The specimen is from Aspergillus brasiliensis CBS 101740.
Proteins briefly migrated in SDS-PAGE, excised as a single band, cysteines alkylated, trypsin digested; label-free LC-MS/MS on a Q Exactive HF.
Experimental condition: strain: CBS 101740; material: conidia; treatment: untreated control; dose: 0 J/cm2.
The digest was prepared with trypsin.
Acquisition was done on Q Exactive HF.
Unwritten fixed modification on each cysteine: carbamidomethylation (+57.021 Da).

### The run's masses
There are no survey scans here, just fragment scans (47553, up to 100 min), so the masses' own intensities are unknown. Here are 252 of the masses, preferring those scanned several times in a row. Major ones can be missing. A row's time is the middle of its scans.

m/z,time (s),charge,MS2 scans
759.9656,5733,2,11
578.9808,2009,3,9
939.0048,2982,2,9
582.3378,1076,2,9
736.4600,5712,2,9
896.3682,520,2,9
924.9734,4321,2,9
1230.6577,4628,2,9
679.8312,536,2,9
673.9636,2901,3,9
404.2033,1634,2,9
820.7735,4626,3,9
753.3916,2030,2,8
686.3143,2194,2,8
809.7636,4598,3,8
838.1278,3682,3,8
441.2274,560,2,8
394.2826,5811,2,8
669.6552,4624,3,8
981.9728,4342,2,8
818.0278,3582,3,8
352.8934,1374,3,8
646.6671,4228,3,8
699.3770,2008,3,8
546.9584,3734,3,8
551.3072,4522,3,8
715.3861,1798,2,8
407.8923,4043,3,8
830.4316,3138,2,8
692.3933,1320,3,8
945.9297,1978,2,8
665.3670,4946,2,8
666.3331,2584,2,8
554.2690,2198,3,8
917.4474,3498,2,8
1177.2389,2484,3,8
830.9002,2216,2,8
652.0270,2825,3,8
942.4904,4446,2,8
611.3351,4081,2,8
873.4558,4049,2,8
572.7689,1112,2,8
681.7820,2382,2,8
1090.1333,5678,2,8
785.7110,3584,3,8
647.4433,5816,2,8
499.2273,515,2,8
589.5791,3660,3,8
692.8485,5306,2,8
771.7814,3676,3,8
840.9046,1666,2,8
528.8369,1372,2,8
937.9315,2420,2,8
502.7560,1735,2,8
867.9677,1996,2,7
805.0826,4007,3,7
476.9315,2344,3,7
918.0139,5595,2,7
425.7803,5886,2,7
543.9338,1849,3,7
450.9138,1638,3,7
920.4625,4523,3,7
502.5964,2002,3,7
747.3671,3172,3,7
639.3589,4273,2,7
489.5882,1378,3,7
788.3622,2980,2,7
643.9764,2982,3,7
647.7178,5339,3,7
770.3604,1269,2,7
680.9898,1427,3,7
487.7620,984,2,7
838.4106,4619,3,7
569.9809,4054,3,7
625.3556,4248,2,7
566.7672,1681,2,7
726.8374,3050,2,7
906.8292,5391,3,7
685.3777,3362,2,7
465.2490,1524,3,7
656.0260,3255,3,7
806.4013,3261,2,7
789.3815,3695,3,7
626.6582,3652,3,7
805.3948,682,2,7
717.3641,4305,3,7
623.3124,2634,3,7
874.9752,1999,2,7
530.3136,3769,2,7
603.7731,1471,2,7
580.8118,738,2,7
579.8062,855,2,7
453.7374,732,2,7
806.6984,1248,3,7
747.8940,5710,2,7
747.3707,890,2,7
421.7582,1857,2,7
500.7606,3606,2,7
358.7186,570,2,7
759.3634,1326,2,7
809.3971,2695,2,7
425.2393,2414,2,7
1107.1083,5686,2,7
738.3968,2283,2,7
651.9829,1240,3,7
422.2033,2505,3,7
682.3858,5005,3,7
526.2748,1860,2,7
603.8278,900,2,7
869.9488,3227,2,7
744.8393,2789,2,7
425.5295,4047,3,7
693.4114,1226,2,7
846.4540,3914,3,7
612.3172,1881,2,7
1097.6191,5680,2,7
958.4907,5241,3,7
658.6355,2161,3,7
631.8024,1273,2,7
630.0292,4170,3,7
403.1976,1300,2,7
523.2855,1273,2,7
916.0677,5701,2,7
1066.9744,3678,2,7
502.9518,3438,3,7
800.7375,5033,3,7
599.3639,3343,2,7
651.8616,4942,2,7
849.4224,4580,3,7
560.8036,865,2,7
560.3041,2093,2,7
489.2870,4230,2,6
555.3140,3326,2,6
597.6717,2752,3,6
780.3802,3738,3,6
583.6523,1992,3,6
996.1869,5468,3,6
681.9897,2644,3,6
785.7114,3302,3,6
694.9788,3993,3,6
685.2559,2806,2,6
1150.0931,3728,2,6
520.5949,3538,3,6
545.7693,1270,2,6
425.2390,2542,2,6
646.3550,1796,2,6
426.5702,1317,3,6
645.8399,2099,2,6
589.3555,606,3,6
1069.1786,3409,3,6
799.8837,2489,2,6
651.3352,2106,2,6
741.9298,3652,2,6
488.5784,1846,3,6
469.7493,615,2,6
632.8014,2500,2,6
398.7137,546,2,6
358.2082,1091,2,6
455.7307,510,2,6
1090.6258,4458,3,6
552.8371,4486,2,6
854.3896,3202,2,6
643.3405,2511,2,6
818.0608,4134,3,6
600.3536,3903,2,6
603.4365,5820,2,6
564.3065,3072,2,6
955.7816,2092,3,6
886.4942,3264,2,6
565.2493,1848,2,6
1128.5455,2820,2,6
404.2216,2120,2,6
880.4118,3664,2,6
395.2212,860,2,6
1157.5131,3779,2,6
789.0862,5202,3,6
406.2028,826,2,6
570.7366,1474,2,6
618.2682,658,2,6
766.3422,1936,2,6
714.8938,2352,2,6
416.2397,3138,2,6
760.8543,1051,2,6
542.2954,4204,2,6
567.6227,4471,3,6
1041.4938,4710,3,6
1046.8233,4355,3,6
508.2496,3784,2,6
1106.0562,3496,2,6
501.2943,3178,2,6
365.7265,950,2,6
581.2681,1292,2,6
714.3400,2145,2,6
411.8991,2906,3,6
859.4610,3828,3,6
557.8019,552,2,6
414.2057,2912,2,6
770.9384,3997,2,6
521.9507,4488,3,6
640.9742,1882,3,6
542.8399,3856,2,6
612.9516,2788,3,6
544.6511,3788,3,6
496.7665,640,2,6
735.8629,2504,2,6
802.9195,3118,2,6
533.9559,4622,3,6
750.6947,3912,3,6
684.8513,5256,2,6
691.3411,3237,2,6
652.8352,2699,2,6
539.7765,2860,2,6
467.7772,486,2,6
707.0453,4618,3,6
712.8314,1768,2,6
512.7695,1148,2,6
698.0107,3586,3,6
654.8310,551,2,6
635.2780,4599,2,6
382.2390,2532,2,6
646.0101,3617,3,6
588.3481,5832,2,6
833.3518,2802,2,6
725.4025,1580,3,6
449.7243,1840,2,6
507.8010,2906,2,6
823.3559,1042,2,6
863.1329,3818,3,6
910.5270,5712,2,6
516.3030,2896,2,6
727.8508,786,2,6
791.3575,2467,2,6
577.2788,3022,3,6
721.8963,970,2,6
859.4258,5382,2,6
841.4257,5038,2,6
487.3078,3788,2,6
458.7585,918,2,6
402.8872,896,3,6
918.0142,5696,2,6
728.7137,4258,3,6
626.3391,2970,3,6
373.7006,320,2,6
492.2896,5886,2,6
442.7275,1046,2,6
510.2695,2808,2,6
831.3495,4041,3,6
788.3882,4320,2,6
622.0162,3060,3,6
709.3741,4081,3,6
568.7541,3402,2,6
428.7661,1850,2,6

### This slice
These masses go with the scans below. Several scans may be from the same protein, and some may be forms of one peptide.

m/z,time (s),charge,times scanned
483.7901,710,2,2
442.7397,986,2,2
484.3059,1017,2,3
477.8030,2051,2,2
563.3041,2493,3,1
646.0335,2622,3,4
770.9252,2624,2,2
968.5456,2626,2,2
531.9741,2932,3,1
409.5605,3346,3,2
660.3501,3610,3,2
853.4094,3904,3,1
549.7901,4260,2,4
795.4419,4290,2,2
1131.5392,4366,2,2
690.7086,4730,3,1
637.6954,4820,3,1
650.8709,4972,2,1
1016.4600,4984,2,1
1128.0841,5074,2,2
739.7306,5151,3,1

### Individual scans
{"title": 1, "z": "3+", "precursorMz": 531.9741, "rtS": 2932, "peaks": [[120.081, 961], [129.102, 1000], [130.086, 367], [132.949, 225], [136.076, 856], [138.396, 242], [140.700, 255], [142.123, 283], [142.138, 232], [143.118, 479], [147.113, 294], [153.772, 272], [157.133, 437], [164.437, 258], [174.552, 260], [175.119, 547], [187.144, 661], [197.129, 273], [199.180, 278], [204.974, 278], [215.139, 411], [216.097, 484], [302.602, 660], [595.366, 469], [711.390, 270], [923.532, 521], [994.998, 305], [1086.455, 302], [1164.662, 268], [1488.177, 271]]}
Assigned peaks: 175.119: y1, 595.366: y5, 923.532: y8, 215.139: b2, 197.129: b2-H2O, 187.144: a2
ID: ITSQLQSLQGLHLR
Est. probability: 90%
Next best: none close

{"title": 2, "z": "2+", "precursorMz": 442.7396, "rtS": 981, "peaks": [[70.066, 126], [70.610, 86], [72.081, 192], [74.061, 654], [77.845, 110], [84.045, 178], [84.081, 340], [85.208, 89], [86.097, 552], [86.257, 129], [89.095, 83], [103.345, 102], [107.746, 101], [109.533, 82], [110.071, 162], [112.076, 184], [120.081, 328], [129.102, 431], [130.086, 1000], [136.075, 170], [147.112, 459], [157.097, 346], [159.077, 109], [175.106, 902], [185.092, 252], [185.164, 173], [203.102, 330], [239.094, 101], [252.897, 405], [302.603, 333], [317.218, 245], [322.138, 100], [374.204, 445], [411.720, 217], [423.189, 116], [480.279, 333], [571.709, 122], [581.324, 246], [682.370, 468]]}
Assigned peaks: 147.112: y1, 317.218: y3, 480.279: y4, 581.324: y5, 682.370: y6, 203.102: b2, 129.102: y1-H2O, 130.086: y1-NH3, 185.092: b2-H2O, 74.061: a1, 175.106: a2, 322.138: internal TYG, 423.189: internal TTYG, 84.081: immonium K-NH3, 86.097: immonium L/I, 136.075: immonium Y
ID: TTTTYGLK
Est. probability: 99%
Next best: none close

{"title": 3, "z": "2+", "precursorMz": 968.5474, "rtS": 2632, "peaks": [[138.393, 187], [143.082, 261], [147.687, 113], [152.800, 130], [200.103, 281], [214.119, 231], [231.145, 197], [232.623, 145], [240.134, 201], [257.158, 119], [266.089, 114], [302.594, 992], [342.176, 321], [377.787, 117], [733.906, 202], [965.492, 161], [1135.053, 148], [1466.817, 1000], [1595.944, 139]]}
Assigned peaks: 1466.817: y13, 733.906: y13²⁺, 143.082: b2, 214.119: b3, 342.176: b4
ID: AAAQKPPTQAQITQLIEK
Est. probability: 60%
Next best: none of these (prob. 40%)

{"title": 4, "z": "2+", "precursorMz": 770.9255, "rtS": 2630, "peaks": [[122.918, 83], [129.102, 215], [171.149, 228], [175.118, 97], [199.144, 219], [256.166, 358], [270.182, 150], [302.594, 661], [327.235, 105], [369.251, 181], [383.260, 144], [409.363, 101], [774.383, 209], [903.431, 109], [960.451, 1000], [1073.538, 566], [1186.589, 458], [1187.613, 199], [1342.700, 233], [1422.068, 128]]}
Assigned peaks: 175.118: y1, 774.383: y7, 903.431: y8, 960.451: y9, 1073.538: y10, 1342.700: y13, 199.144: b2, 256.166: b3, 171.149: a2, 270.182: internal GVL, 369.251: internal VGVL
ID: VVGVLLGENSGQNVR
Est. probability: 98%
Next best: none close

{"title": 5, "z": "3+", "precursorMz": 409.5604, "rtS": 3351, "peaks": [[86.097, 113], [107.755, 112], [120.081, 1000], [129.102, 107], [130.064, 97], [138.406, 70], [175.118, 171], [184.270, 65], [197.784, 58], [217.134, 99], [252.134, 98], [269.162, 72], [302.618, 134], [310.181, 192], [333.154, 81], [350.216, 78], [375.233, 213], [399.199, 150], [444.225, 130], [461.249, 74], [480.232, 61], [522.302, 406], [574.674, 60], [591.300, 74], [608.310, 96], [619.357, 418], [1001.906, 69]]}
Assigned peaks: 175.118: y1, 375.233: y3, 522.302: y4, 619.357: y5, 310.181: y5²⁺, 461.249: b4, 608.310: b5, 444.225: b4-NH3, 333.154: internal FGQ, 86.097: immonium L/I, 120.081: immonium F
ID: KFGQFPFSLR
Est. probability: 99%
Next best: none close

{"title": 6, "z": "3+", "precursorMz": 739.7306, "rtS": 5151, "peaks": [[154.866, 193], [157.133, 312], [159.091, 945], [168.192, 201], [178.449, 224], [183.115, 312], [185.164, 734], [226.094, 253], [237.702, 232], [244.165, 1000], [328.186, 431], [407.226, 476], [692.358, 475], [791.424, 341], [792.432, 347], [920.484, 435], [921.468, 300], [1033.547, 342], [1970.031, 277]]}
Assigned peaks: 244.165: y2, 407.226: y3, 692.358: y6, 791.424: y7, 1033.547: y9, 328.186: b3, 185.164: a2, 159.091: immonium W, 792.432: y7 13C
ID: VLDIGTGTGLWAIEVGDLYPK
Est. probability: 90%
Next best: none close

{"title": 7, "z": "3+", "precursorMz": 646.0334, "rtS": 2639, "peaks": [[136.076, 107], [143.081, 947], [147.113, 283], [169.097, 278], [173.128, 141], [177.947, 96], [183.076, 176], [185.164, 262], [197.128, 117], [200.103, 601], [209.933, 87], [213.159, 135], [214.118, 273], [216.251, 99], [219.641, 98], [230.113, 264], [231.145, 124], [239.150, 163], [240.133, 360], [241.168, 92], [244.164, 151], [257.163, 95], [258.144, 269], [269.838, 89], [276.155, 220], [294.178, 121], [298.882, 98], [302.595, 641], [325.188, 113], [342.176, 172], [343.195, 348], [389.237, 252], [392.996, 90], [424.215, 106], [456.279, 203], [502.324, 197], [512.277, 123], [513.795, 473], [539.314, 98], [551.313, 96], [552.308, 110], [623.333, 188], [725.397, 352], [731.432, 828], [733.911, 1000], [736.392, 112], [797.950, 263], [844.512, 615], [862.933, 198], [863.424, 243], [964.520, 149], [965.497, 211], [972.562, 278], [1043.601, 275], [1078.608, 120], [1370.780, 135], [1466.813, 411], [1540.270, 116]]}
Assigned peaks: 147.113: y1, 276.155: y2, 389.237: y3, 502.324: y4, 731.432: y6, 844.512: y7, 972.562: y8, 1043.601: y9, 1466.813: y13, 733.911: y13²⁺, 797.950: y14²⁺, 143.081: b2, 214.118: b3, 342.176: b4, 964.520: b10, 258.144: y2-H2O, 513.795: y9-NH3²⁺, 725.397: y13-NH3²⁺, 200.103: internal AQ, 230.113: internal TQ, 325.188: internal QIT-H2O, 343.195: internal QIT, 424.215: internal PPTQ, 456.279: internal ITQL
ID: AAAQKPPTQAQITQLIEK
Est. probability: 99%
Next best: none close

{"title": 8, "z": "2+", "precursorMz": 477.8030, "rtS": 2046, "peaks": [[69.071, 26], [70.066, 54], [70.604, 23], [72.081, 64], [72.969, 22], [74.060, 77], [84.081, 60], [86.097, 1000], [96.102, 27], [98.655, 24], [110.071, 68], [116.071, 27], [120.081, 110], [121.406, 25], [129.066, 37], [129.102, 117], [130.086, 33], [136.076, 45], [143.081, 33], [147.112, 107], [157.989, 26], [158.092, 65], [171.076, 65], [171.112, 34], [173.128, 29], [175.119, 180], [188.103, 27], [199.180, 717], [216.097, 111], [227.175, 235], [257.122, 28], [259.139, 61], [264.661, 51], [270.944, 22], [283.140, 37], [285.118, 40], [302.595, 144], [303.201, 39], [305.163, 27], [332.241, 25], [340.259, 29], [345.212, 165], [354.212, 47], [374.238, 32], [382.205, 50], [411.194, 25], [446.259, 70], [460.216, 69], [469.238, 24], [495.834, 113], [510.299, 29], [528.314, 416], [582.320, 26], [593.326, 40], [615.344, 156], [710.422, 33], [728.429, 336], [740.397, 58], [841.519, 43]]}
Assigned peaks: 147.112: y1, 303.201: y3, 374.238: y4, 528.314: y6, 264.661: y6²⁺, 615.344: y7, 728.429: y8, 841.519: y9, 227.175: b2, 340.259: b3, 129.102: y1-H2O, 130.086: y1-NH3, 710.422: y8-H2O, 199.180: a2, 129.066: internal GA, 283.140: internal PGAG, 382.205: internal PGAGV, 70.066: immonium P, 72.081: immonium V, 84.081: immonium K-NH3, 86.097: immonium L/I
ID: IILSPGAGVK
Est. probability: 99%
Next best: none close

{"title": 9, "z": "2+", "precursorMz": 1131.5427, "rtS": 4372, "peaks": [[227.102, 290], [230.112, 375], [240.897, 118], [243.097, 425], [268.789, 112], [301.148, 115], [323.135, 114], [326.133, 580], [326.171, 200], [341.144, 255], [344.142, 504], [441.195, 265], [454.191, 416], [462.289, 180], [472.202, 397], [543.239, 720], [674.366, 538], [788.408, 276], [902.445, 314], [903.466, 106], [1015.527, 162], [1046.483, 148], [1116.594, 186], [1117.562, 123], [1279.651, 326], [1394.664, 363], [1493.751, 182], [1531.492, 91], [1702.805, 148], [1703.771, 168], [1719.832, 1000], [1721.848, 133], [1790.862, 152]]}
Assigned peaks: 462.289: y4, 674.366: y6, 788.408: y7, 902.445: y8, 1015.527: y9, 1116.594: y10, 1279.651: y11, 1394.664: y12, 1493.751: y13, 1719.832: y15, 1790.862: y16, 243.097: b2, 344.142: b3, 472.202: b4, 543.239: b5, 1702.805: y15-NH3, 326.133: b3-H2O, 454.191: b4-H2O, 227.102: internal PE, 230.112: internal TQ, 301.148: internal TQA, 326.171: internal PEV, 441.195: internal PEVD
ID: [+42.0106]-AETQAPEVDYTLNNPDTLTK
Est. probability: 99%
Next best: none close

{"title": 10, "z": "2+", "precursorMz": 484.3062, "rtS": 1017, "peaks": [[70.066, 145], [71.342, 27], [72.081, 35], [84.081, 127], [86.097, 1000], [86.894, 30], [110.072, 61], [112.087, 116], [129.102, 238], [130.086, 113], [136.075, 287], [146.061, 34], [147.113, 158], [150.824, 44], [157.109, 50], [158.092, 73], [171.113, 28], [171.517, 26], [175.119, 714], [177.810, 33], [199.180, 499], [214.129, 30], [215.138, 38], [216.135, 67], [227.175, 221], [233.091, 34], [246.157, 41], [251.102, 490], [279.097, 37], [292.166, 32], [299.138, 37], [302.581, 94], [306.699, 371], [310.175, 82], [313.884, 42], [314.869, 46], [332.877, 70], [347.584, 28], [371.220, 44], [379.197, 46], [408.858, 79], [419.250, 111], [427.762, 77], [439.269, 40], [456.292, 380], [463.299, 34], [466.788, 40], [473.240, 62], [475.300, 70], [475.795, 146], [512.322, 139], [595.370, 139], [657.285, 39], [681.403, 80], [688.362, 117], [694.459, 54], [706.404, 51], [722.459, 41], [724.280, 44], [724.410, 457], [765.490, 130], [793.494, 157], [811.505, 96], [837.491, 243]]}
Assigned peaks: 175.119: y1, 246.157: y2, 456.292: y4, 306.699: y5²⁺, 371.220: y6²⁺, 427.762: y7²⁺, 227.175: b2, 512.322: b4, 722.459: b6, 793.494: b7, 157.109: y1-H2O, 158.092: y1-NH3, 439.269: y4-NH3, 595.370: y5-NH3, 724.410: y6-NH3, 837.491: y7-NH3, 419.250: y7-NH3²⁺, 199.180: a2, 694.459: a6, 475.300: p-H2O²⁺, 475.795: p-NH3²⁺, 70.066: immonium P, 86.097: immonium L/I, 112.087: immonium R-NH3
ID: ILERPLAR
Est. probability: 99%
Next best: none close

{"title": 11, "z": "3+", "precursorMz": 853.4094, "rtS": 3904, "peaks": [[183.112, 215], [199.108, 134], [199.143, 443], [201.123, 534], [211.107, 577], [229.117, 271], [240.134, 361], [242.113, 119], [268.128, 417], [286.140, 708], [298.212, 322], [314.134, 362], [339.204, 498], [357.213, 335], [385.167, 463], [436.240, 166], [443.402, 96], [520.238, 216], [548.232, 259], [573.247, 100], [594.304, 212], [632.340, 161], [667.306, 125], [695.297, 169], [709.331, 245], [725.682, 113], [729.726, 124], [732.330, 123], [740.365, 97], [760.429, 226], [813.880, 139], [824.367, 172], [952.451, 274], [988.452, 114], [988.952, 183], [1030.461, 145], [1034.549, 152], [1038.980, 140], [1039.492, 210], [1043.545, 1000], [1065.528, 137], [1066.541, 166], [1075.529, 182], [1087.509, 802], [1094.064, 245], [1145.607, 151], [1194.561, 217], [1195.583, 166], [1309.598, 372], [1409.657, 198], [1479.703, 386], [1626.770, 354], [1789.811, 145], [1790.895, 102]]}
Assigned peaks: 436.240: y4, 594.304: y6, 709.331: y7, 824.367: y8, 952.451: y9, 1065.528: y10, 1194.561: y11, 1309.598: y12, 1479.703: y14, 740.365: y14²⁺, 1626.770: y15, 813.880: y15²⁺, 1789.811: y16, 988.452: y18²⁺, 1038.980: y19²⁺, 1087.509: y20²⁺, 229.117: b2, 286.140: b3, 1030.461: y19-NH3²⁺, 211.107: b2-H2O, 268.128: b3-H2O, 201.123: a2, 199.108: internal PT, 314.134: internal PTD, 357.213: internal IKD, 385.167: internal PTDA, 548.232: internal PTDAY, 695.297: internal PTDAYF, 988.952: y18²⁺ 13C
ID: EVGVPTDAYFAVDEIKDDGTTTSK
Est. probability: 99%
Next best: none close

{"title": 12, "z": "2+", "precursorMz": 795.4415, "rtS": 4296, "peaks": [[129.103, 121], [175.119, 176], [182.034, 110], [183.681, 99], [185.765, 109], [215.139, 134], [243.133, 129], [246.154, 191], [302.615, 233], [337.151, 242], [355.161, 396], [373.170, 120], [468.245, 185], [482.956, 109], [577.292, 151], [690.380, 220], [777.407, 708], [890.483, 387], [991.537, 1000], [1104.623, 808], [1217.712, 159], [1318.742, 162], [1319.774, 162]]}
Assigned peaks: 175.119: y1, 246.154: y2, 577.292: y5, 690.380: y6, 777.407: y7, 890.483: y8, 991.537: y9, 1104.623: y10, 1217.712: y11, 1318.742: y12, 373.170: b4, 355.161: b4-H2O, 468.245: b5-H2O, 215.139: internal TL
ID: EAATLLTLSITTEAR
Est. probability: 99%
Next best: none close

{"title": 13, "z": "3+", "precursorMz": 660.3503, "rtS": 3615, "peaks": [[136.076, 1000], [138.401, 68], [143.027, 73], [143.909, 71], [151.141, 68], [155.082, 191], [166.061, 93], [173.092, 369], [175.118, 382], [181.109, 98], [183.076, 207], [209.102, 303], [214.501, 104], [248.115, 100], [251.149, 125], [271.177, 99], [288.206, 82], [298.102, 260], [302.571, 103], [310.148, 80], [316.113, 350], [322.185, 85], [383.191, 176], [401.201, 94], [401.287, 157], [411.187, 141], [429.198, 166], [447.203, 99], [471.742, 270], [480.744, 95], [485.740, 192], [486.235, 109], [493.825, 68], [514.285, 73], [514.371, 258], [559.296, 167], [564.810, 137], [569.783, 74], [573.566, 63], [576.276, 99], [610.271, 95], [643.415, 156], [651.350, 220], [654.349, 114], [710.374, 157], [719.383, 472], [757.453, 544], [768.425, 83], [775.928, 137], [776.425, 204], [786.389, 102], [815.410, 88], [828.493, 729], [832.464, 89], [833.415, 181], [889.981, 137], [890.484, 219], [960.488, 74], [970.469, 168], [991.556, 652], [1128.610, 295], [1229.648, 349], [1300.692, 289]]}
Assigned peaks: 175.118: y1, 288.206: y2, 401.287: y3, 514.371: y4, 643.415: y5, 757.453: y6, 828.493: y7, 991.556: y8, 1128.610: y9, 564.810: y9²⁺, 1300.692: y11, 719.383: y12²⁺, 775.928: y13²⁺, 832.464: y14²⁺, 889.981: y15²⁺, 316.113: b3, 429.198: b4, 576.276: b10²⁺, 271.177: y2-NH3, 710.374: y12-H2O²⁺, 183.076: b2-H2O, 298.102: b3-H2O, 411.187: b4-H2O, 833.415: b8-H2O, 970.469: b9-H2O, 485.740: b9-H2O²⁺, 173.092: a2, 401.201: a4, 654.349: p-H2O³⁺, 181.109: internal HA-CO, 209.102: internal HA, 251.149: internal IH, 310.148: internal HAT, 322.185: internal IHA, 136.076: immonium Y, 776.425: y13²⁺ 13C, 890.484: y15²⁺ 13C
ID: EADLIHATHYANELLLR
Est. probability: 99%
Next best: none close

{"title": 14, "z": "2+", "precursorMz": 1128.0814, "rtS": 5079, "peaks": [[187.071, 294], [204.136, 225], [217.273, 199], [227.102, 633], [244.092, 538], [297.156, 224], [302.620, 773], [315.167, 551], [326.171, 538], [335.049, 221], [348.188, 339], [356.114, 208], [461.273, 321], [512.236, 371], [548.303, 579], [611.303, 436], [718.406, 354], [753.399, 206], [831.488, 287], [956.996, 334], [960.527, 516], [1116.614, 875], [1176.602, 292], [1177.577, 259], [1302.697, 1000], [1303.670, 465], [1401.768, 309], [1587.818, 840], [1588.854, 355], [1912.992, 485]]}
Assigned peaks: 204.136: y2, 348.188: y4, 461.273: y5, 548.303: y6, 718.406: y8, 831.488: y9, 960.527: y10, 1116.614: y12, 1302.697: y13, 1401.768: y14, 1587.818: y16, 1912.992: y19, 956.996: y19²⁺, 187.071: b2, 244.092: b3, 227.102: internal PE, 315.167: internal LGSG, 326.171: internal VPE, 512.236: internal PEVGE, 611.303: internal PEVGEV
ID: GEGVPEVGEVWGVELGLSLGSGK
Est. probability: 99%
Next best: none close

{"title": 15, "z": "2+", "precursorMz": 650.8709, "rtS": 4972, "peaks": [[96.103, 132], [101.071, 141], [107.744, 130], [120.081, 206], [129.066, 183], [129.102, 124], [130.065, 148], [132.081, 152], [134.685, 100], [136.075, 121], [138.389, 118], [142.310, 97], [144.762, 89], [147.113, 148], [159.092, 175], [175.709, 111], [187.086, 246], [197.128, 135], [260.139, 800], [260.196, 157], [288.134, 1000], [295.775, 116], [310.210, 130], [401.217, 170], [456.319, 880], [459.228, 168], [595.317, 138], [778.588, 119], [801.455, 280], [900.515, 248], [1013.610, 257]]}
Assigned peaks: 147.113: y1, 260.196: y2, 456.319: y4, 801.455: y7, 900.515: y8, 1013.610: y9, 288.134: b2, 401.217: b3, 129.102: y1-H2O, 260.139: a2, 197.128: internal VP, 310.210: internal PVL, 459.228: internal LVDM, 159.092: immonium W
ID: TWLVDMVPVLK
Est. probability: 99%
Next best: none close

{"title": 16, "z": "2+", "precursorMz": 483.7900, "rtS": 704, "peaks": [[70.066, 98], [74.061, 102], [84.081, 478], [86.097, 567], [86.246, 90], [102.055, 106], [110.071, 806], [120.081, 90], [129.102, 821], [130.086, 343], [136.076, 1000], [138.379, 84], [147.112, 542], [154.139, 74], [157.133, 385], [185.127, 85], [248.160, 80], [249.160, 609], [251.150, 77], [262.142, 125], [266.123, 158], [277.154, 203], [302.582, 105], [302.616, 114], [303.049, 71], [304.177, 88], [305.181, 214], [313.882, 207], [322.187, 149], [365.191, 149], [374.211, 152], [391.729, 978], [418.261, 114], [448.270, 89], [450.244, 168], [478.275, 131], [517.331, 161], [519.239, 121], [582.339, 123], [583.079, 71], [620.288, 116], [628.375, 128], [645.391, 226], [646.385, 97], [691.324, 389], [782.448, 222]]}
Assigned peaks: 147.112: y1, 248.160: y2, 305.181: y3, 418.261: y4, 517.331: y5, 645.391: y6, 782.448: y7, 391.729: y7²⁺, 448.270: y8²⁺, 185.127: b2, 322.187: b3, 450.244: b4, 129.102: y1-H2O, 130.086: y1-NH3, 304.177: b3-H2O, 157.133: a2, 251.150: internal LH, 266.123: internal HQ, 365.191: internal HQV, 478.275: internal LHQV, 74.061: immonium T, 84.081: immonium K-NH3, 86.097: immonium L/I, 110.071: immonium H
ID: ALHQVLGTK
Est. probability: 99%
Next best: none close

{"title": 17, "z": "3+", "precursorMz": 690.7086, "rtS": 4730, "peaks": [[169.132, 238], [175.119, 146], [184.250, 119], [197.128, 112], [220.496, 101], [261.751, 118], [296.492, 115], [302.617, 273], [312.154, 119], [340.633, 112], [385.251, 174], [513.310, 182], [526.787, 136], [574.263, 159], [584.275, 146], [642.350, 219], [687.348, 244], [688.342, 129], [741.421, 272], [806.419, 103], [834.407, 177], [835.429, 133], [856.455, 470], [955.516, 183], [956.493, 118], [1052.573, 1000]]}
Assigned peaks: 175.119: y1, 385.251: y3, 513.310: y4, 642.350: y5, 741.421: y6, 856.455: y7, 955.516: y8, 1052.573: y9, 526.787: y9²⁺, 574.263: b6, 687.348: b7, 834.407: b8, 806.419: a8, 169.132: internal PV-CO, 197.128: internal PV, 312.154: internal PVD
ID: IAM[+15.9949]GGQLFLAPVDVEQPLR
Est. probability: 99%
Next best: none close

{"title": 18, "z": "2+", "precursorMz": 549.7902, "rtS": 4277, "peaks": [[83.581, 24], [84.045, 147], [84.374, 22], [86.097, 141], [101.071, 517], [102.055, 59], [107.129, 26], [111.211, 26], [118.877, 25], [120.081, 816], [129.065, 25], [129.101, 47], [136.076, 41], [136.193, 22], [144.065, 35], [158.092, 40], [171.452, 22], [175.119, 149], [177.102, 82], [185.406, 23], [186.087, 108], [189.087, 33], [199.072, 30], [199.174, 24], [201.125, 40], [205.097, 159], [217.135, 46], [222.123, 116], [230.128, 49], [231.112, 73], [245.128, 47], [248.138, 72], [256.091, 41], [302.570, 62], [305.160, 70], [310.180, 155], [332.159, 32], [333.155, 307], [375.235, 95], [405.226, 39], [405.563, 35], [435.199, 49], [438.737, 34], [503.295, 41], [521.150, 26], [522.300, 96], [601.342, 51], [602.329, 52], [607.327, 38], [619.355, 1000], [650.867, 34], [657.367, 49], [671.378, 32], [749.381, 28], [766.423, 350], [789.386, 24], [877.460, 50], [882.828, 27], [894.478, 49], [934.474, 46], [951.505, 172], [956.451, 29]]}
Compared with scan 5, this peptide measures about 128.09 Da lighter. Recurring here: scan 5's y1, y3, y4, y5 and y5²⁺. Moved by the same mass: scan 5's b4 to 333.155 (b3 here).
Assigned peaks: 175.119: y1, 375.235: y3, 522.300: y4, 619.355: y5, 310.180: y5²⁺, 766.423: y6, 894.478: y7, 951.505: y8, 205.097: b2, 333.155: b3, 158.092: y1-NH3, 601.342: y5-H2O, 602.329: y5-NH3, 877.460: y7-NH3, 438.737: y7-H2O²⁺, 934.474: y8-NH3, 177.102: a2, 305.160: a3, 186.087: internal GQ, 217.135: internal FP-CO, 245.128: internal FP, 332.159: internal PFS, 84.045: immonium Q-NH3, 86.097: immonium L/I, 101.071: immonium Q, 120.081: immonium F
ID: FGQFPFSLR
Est. probability: 99%
Next best: none close

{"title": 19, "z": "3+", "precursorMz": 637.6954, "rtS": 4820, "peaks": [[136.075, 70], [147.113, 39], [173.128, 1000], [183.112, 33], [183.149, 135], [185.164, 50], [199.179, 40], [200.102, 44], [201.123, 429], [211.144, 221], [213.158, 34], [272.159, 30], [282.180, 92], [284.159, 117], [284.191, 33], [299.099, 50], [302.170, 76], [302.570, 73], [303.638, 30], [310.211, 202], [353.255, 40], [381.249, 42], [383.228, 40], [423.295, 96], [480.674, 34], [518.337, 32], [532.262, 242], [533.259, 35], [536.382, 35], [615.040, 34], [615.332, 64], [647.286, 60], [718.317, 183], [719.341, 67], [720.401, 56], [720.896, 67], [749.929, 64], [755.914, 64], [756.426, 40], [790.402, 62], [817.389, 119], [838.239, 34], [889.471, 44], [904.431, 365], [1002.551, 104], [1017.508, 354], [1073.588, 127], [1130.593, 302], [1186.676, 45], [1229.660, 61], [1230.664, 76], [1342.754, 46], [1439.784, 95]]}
Assigned peaks: 532.262: y4, 647.286: y5, 718.317: y6, 817.389: y7, 904.431: y8, 1017.508: y9, 1130.593: y10, 1229.660: y11, 615.332: y11²⁺, 1342.754: y12, 1439.784: y13, 720.401: y13²⁺, 755.914: y14²⁺, 201.123: b2, 302.170: b3, 183.112: b2-H2O, 284.159: b3-H2O, 383.228: b4-H2O, 749.929: b15-H2O²⁺, 173.128: a2, 183.149: internal PL-CO, 185.164: internal LV-CO, 211.144: internal PL, 213.158: internal LV, 272.159: internal TVA, 282.180: internal APL, 310.211: internal PLV, 381.249: internal VAPL, 423.295: internal PLVL, 536.382: internal PLVLL, 136.075: immonium Y, 1230.664: y11 13C
ID: TVTVAPLVLLSVADHYGR
Est. probability: 99%
Next best: none close
Likely also present: DGSGVGAALIALVASKEEAR (3+), giving 790.402: y7, 889.471: y8, 1002.551: y9, 1073.588: y10, 1186.676: y11

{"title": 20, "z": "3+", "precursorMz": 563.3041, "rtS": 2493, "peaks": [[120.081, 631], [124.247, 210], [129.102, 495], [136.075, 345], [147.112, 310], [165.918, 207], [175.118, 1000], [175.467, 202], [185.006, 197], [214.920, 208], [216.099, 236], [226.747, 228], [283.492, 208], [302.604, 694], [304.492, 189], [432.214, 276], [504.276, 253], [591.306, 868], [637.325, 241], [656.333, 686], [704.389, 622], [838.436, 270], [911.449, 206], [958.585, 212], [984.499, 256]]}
Assigned peaks: 175.118: y1, 504.276: y4, 591.306: y5, 704.389: y6, 656.333: b5, 984.499: b8, 838.436: b7-H2O
ID: IRQEELSQLSTLDR
Est. probability: 90%
Next best: none close

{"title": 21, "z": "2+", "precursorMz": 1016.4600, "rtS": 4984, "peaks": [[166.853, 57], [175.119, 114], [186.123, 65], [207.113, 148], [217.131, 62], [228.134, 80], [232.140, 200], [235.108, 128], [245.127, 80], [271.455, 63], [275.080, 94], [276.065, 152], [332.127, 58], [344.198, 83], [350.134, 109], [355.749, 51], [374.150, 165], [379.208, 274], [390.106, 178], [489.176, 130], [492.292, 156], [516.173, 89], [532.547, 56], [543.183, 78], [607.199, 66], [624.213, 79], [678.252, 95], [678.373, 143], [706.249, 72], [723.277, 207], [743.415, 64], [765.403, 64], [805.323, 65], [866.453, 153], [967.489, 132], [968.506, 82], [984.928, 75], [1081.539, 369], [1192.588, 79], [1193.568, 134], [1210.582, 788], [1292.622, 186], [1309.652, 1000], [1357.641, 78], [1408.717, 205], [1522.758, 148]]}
Assigned peaks: 175.119: y1, 232.140: y2, 379.208: y3, 492.292: y4, 678.373: y5, 765.403: y6, 866.453: y7, 1081.539: y9, 1210.582: y10, 1309.652: y11, 1408.717: y12, 1522.758: y13, 235.108: b2, 350.134: b3, 624.213: b5, 723.277: b6, 1193.568: y10-NH3, 1292.622: y11-NH3, 332.127: b3-H2O, 706.249: b6-NH3, 805.323: b7-NH3, 207.113: a2, 275.080: internal CN, 276.065: internal DC, 374.150: internal CNV, 390.106: internal DCN, 489.176: internal DCNV
ID: AYDCNVVENTTSWLFGR
Est. probability: 90%
Next best: none close

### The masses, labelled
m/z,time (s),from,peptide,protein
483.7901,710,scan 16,ALHQVLGTK,O-methylsterigmatocystin oxidoreductase (A0A1L9UB58)
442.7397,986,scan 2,TTTTYGLK,Peptidase M24 domain-containing protein (A0A1L9U6A5)
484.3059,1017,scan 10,ILERPLAR,Peptidase M24 domain-containing protein (A0A1L9U6A5)
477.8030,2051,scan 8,IILSPGAGVK,Peptidase M24 domain-containing protein (A0A1L9U6A5)
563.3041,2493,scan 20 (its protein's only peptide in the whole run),IRQEELSQLSTLDR,HIG1 domain-containing protein (A0A1L9UPV4) (rests on one peptide)
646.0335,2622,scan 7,AAAQKPPTQAQITQLIEK,Peptidase M24 domain-containing protein (A0A1L9U6A5)
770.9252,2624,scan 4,VVGVLLGENSGQNVR,MPN domain-containing protein (A0A1L9UMY9)
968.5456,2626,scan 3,AAAQKPPTQAQITQLIEK (uncertain),"Peptidase M24 domain-containing protein (A0A1L9U6A5), if the peptide is right"
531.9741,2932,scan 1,ITSQLQSLQGLHLR,MPN domain-containing protein (A0A1L9UMY9)
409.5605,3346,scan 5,KFGQFPFSLR,Peptidase M24 domain-containing protein (A0A1L9U6A5)
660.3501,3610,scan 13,EADLIHATHYANELLLR,Peptidase M24 domain-containing protein (A0A1L9U6A5)
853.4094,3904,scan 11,EVGVPTDAYFAVDEIKDDGTTTSK,MPN domain-containing protein (A0A1L9UMY9)
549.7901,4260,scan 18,FGQFPFSLR,Peptidase M24 domain-containing protein (A0A1L9U6A5)
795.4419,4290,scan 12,EAATLLTLSITTEAR,Stress response protein Rds1 (A0A1L9V084)
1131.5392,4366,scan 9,[+42.0106]-AETQAPEVDYTLNNPDTLTK,Peptidase M24 domain-containing protein (A0A1L9U6A5)
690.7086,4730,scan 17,IAM[+15.9949]GGQLFLAPVDVEQPLR,S-adenosyl-L-methionine-dependent methyltransferase (A0A1L9V227)
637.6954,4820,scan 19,TVTVAPLVLLSVADHYGR,MPN domain-containing protein (A0A1L9UMY9)
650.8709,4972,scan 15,TWLVDMVPVLK,O-methylsterigmatocystin oxidoreductase (A0A1L9UB58)
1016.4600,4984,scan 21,AYDCNVVENTTSWLFGR,Peptidase M24 domain-containing protein (A0A1L9U6A5)
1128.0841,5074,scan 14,GEGVPEVGEVWGVELGLSLGSGK,Peptidase M24 domain-containing protein (A0A1L9U6A5)
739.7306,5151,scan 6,VLDIGTGTGLWAIEVGDLYPK,S-adenosyl-L-methionine-dependent methyltransferase (A0A1L9V227)

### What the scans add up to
- Scans 1, 4, 11 and 19: 4 peptides of MPN domain-containing protein (ASPBRDRAFT_123548, A0A1L9UMY9). These scans cover residues 15-32, 41-55, 136-159 and 197-210 of its 356 residues.
- Scans 2, 5, 7, 8, 9, 10, 13, 14, 18 and 21: 10 peptides of Peptidase M24 domain-containing protein (ASPBRDRAFT_210969, A0A1L9U6A5). These scans cover residues 2-21, 144-160, 179-196, 200-216, 225-257, 271-278, 292-301 and 378-385 of its 406 residues. Scan 3 may belong here too.
- Scans 6 and 17: 2 peptides of S-adenosyl-L-methionine-dependent methyltransferase (ASPBRDRAFT_37182, A0A1L9V227). These scans cover residues 92-131 of its 341 residues.
- Scans 15 and 16: 2 peptides of O-methylsterigmatocystin oxidoreductase (ASPBRDRAFT_46187, A0A1L9UB58). These scans cover residues 132-140 and 215-225 of its 509 residues.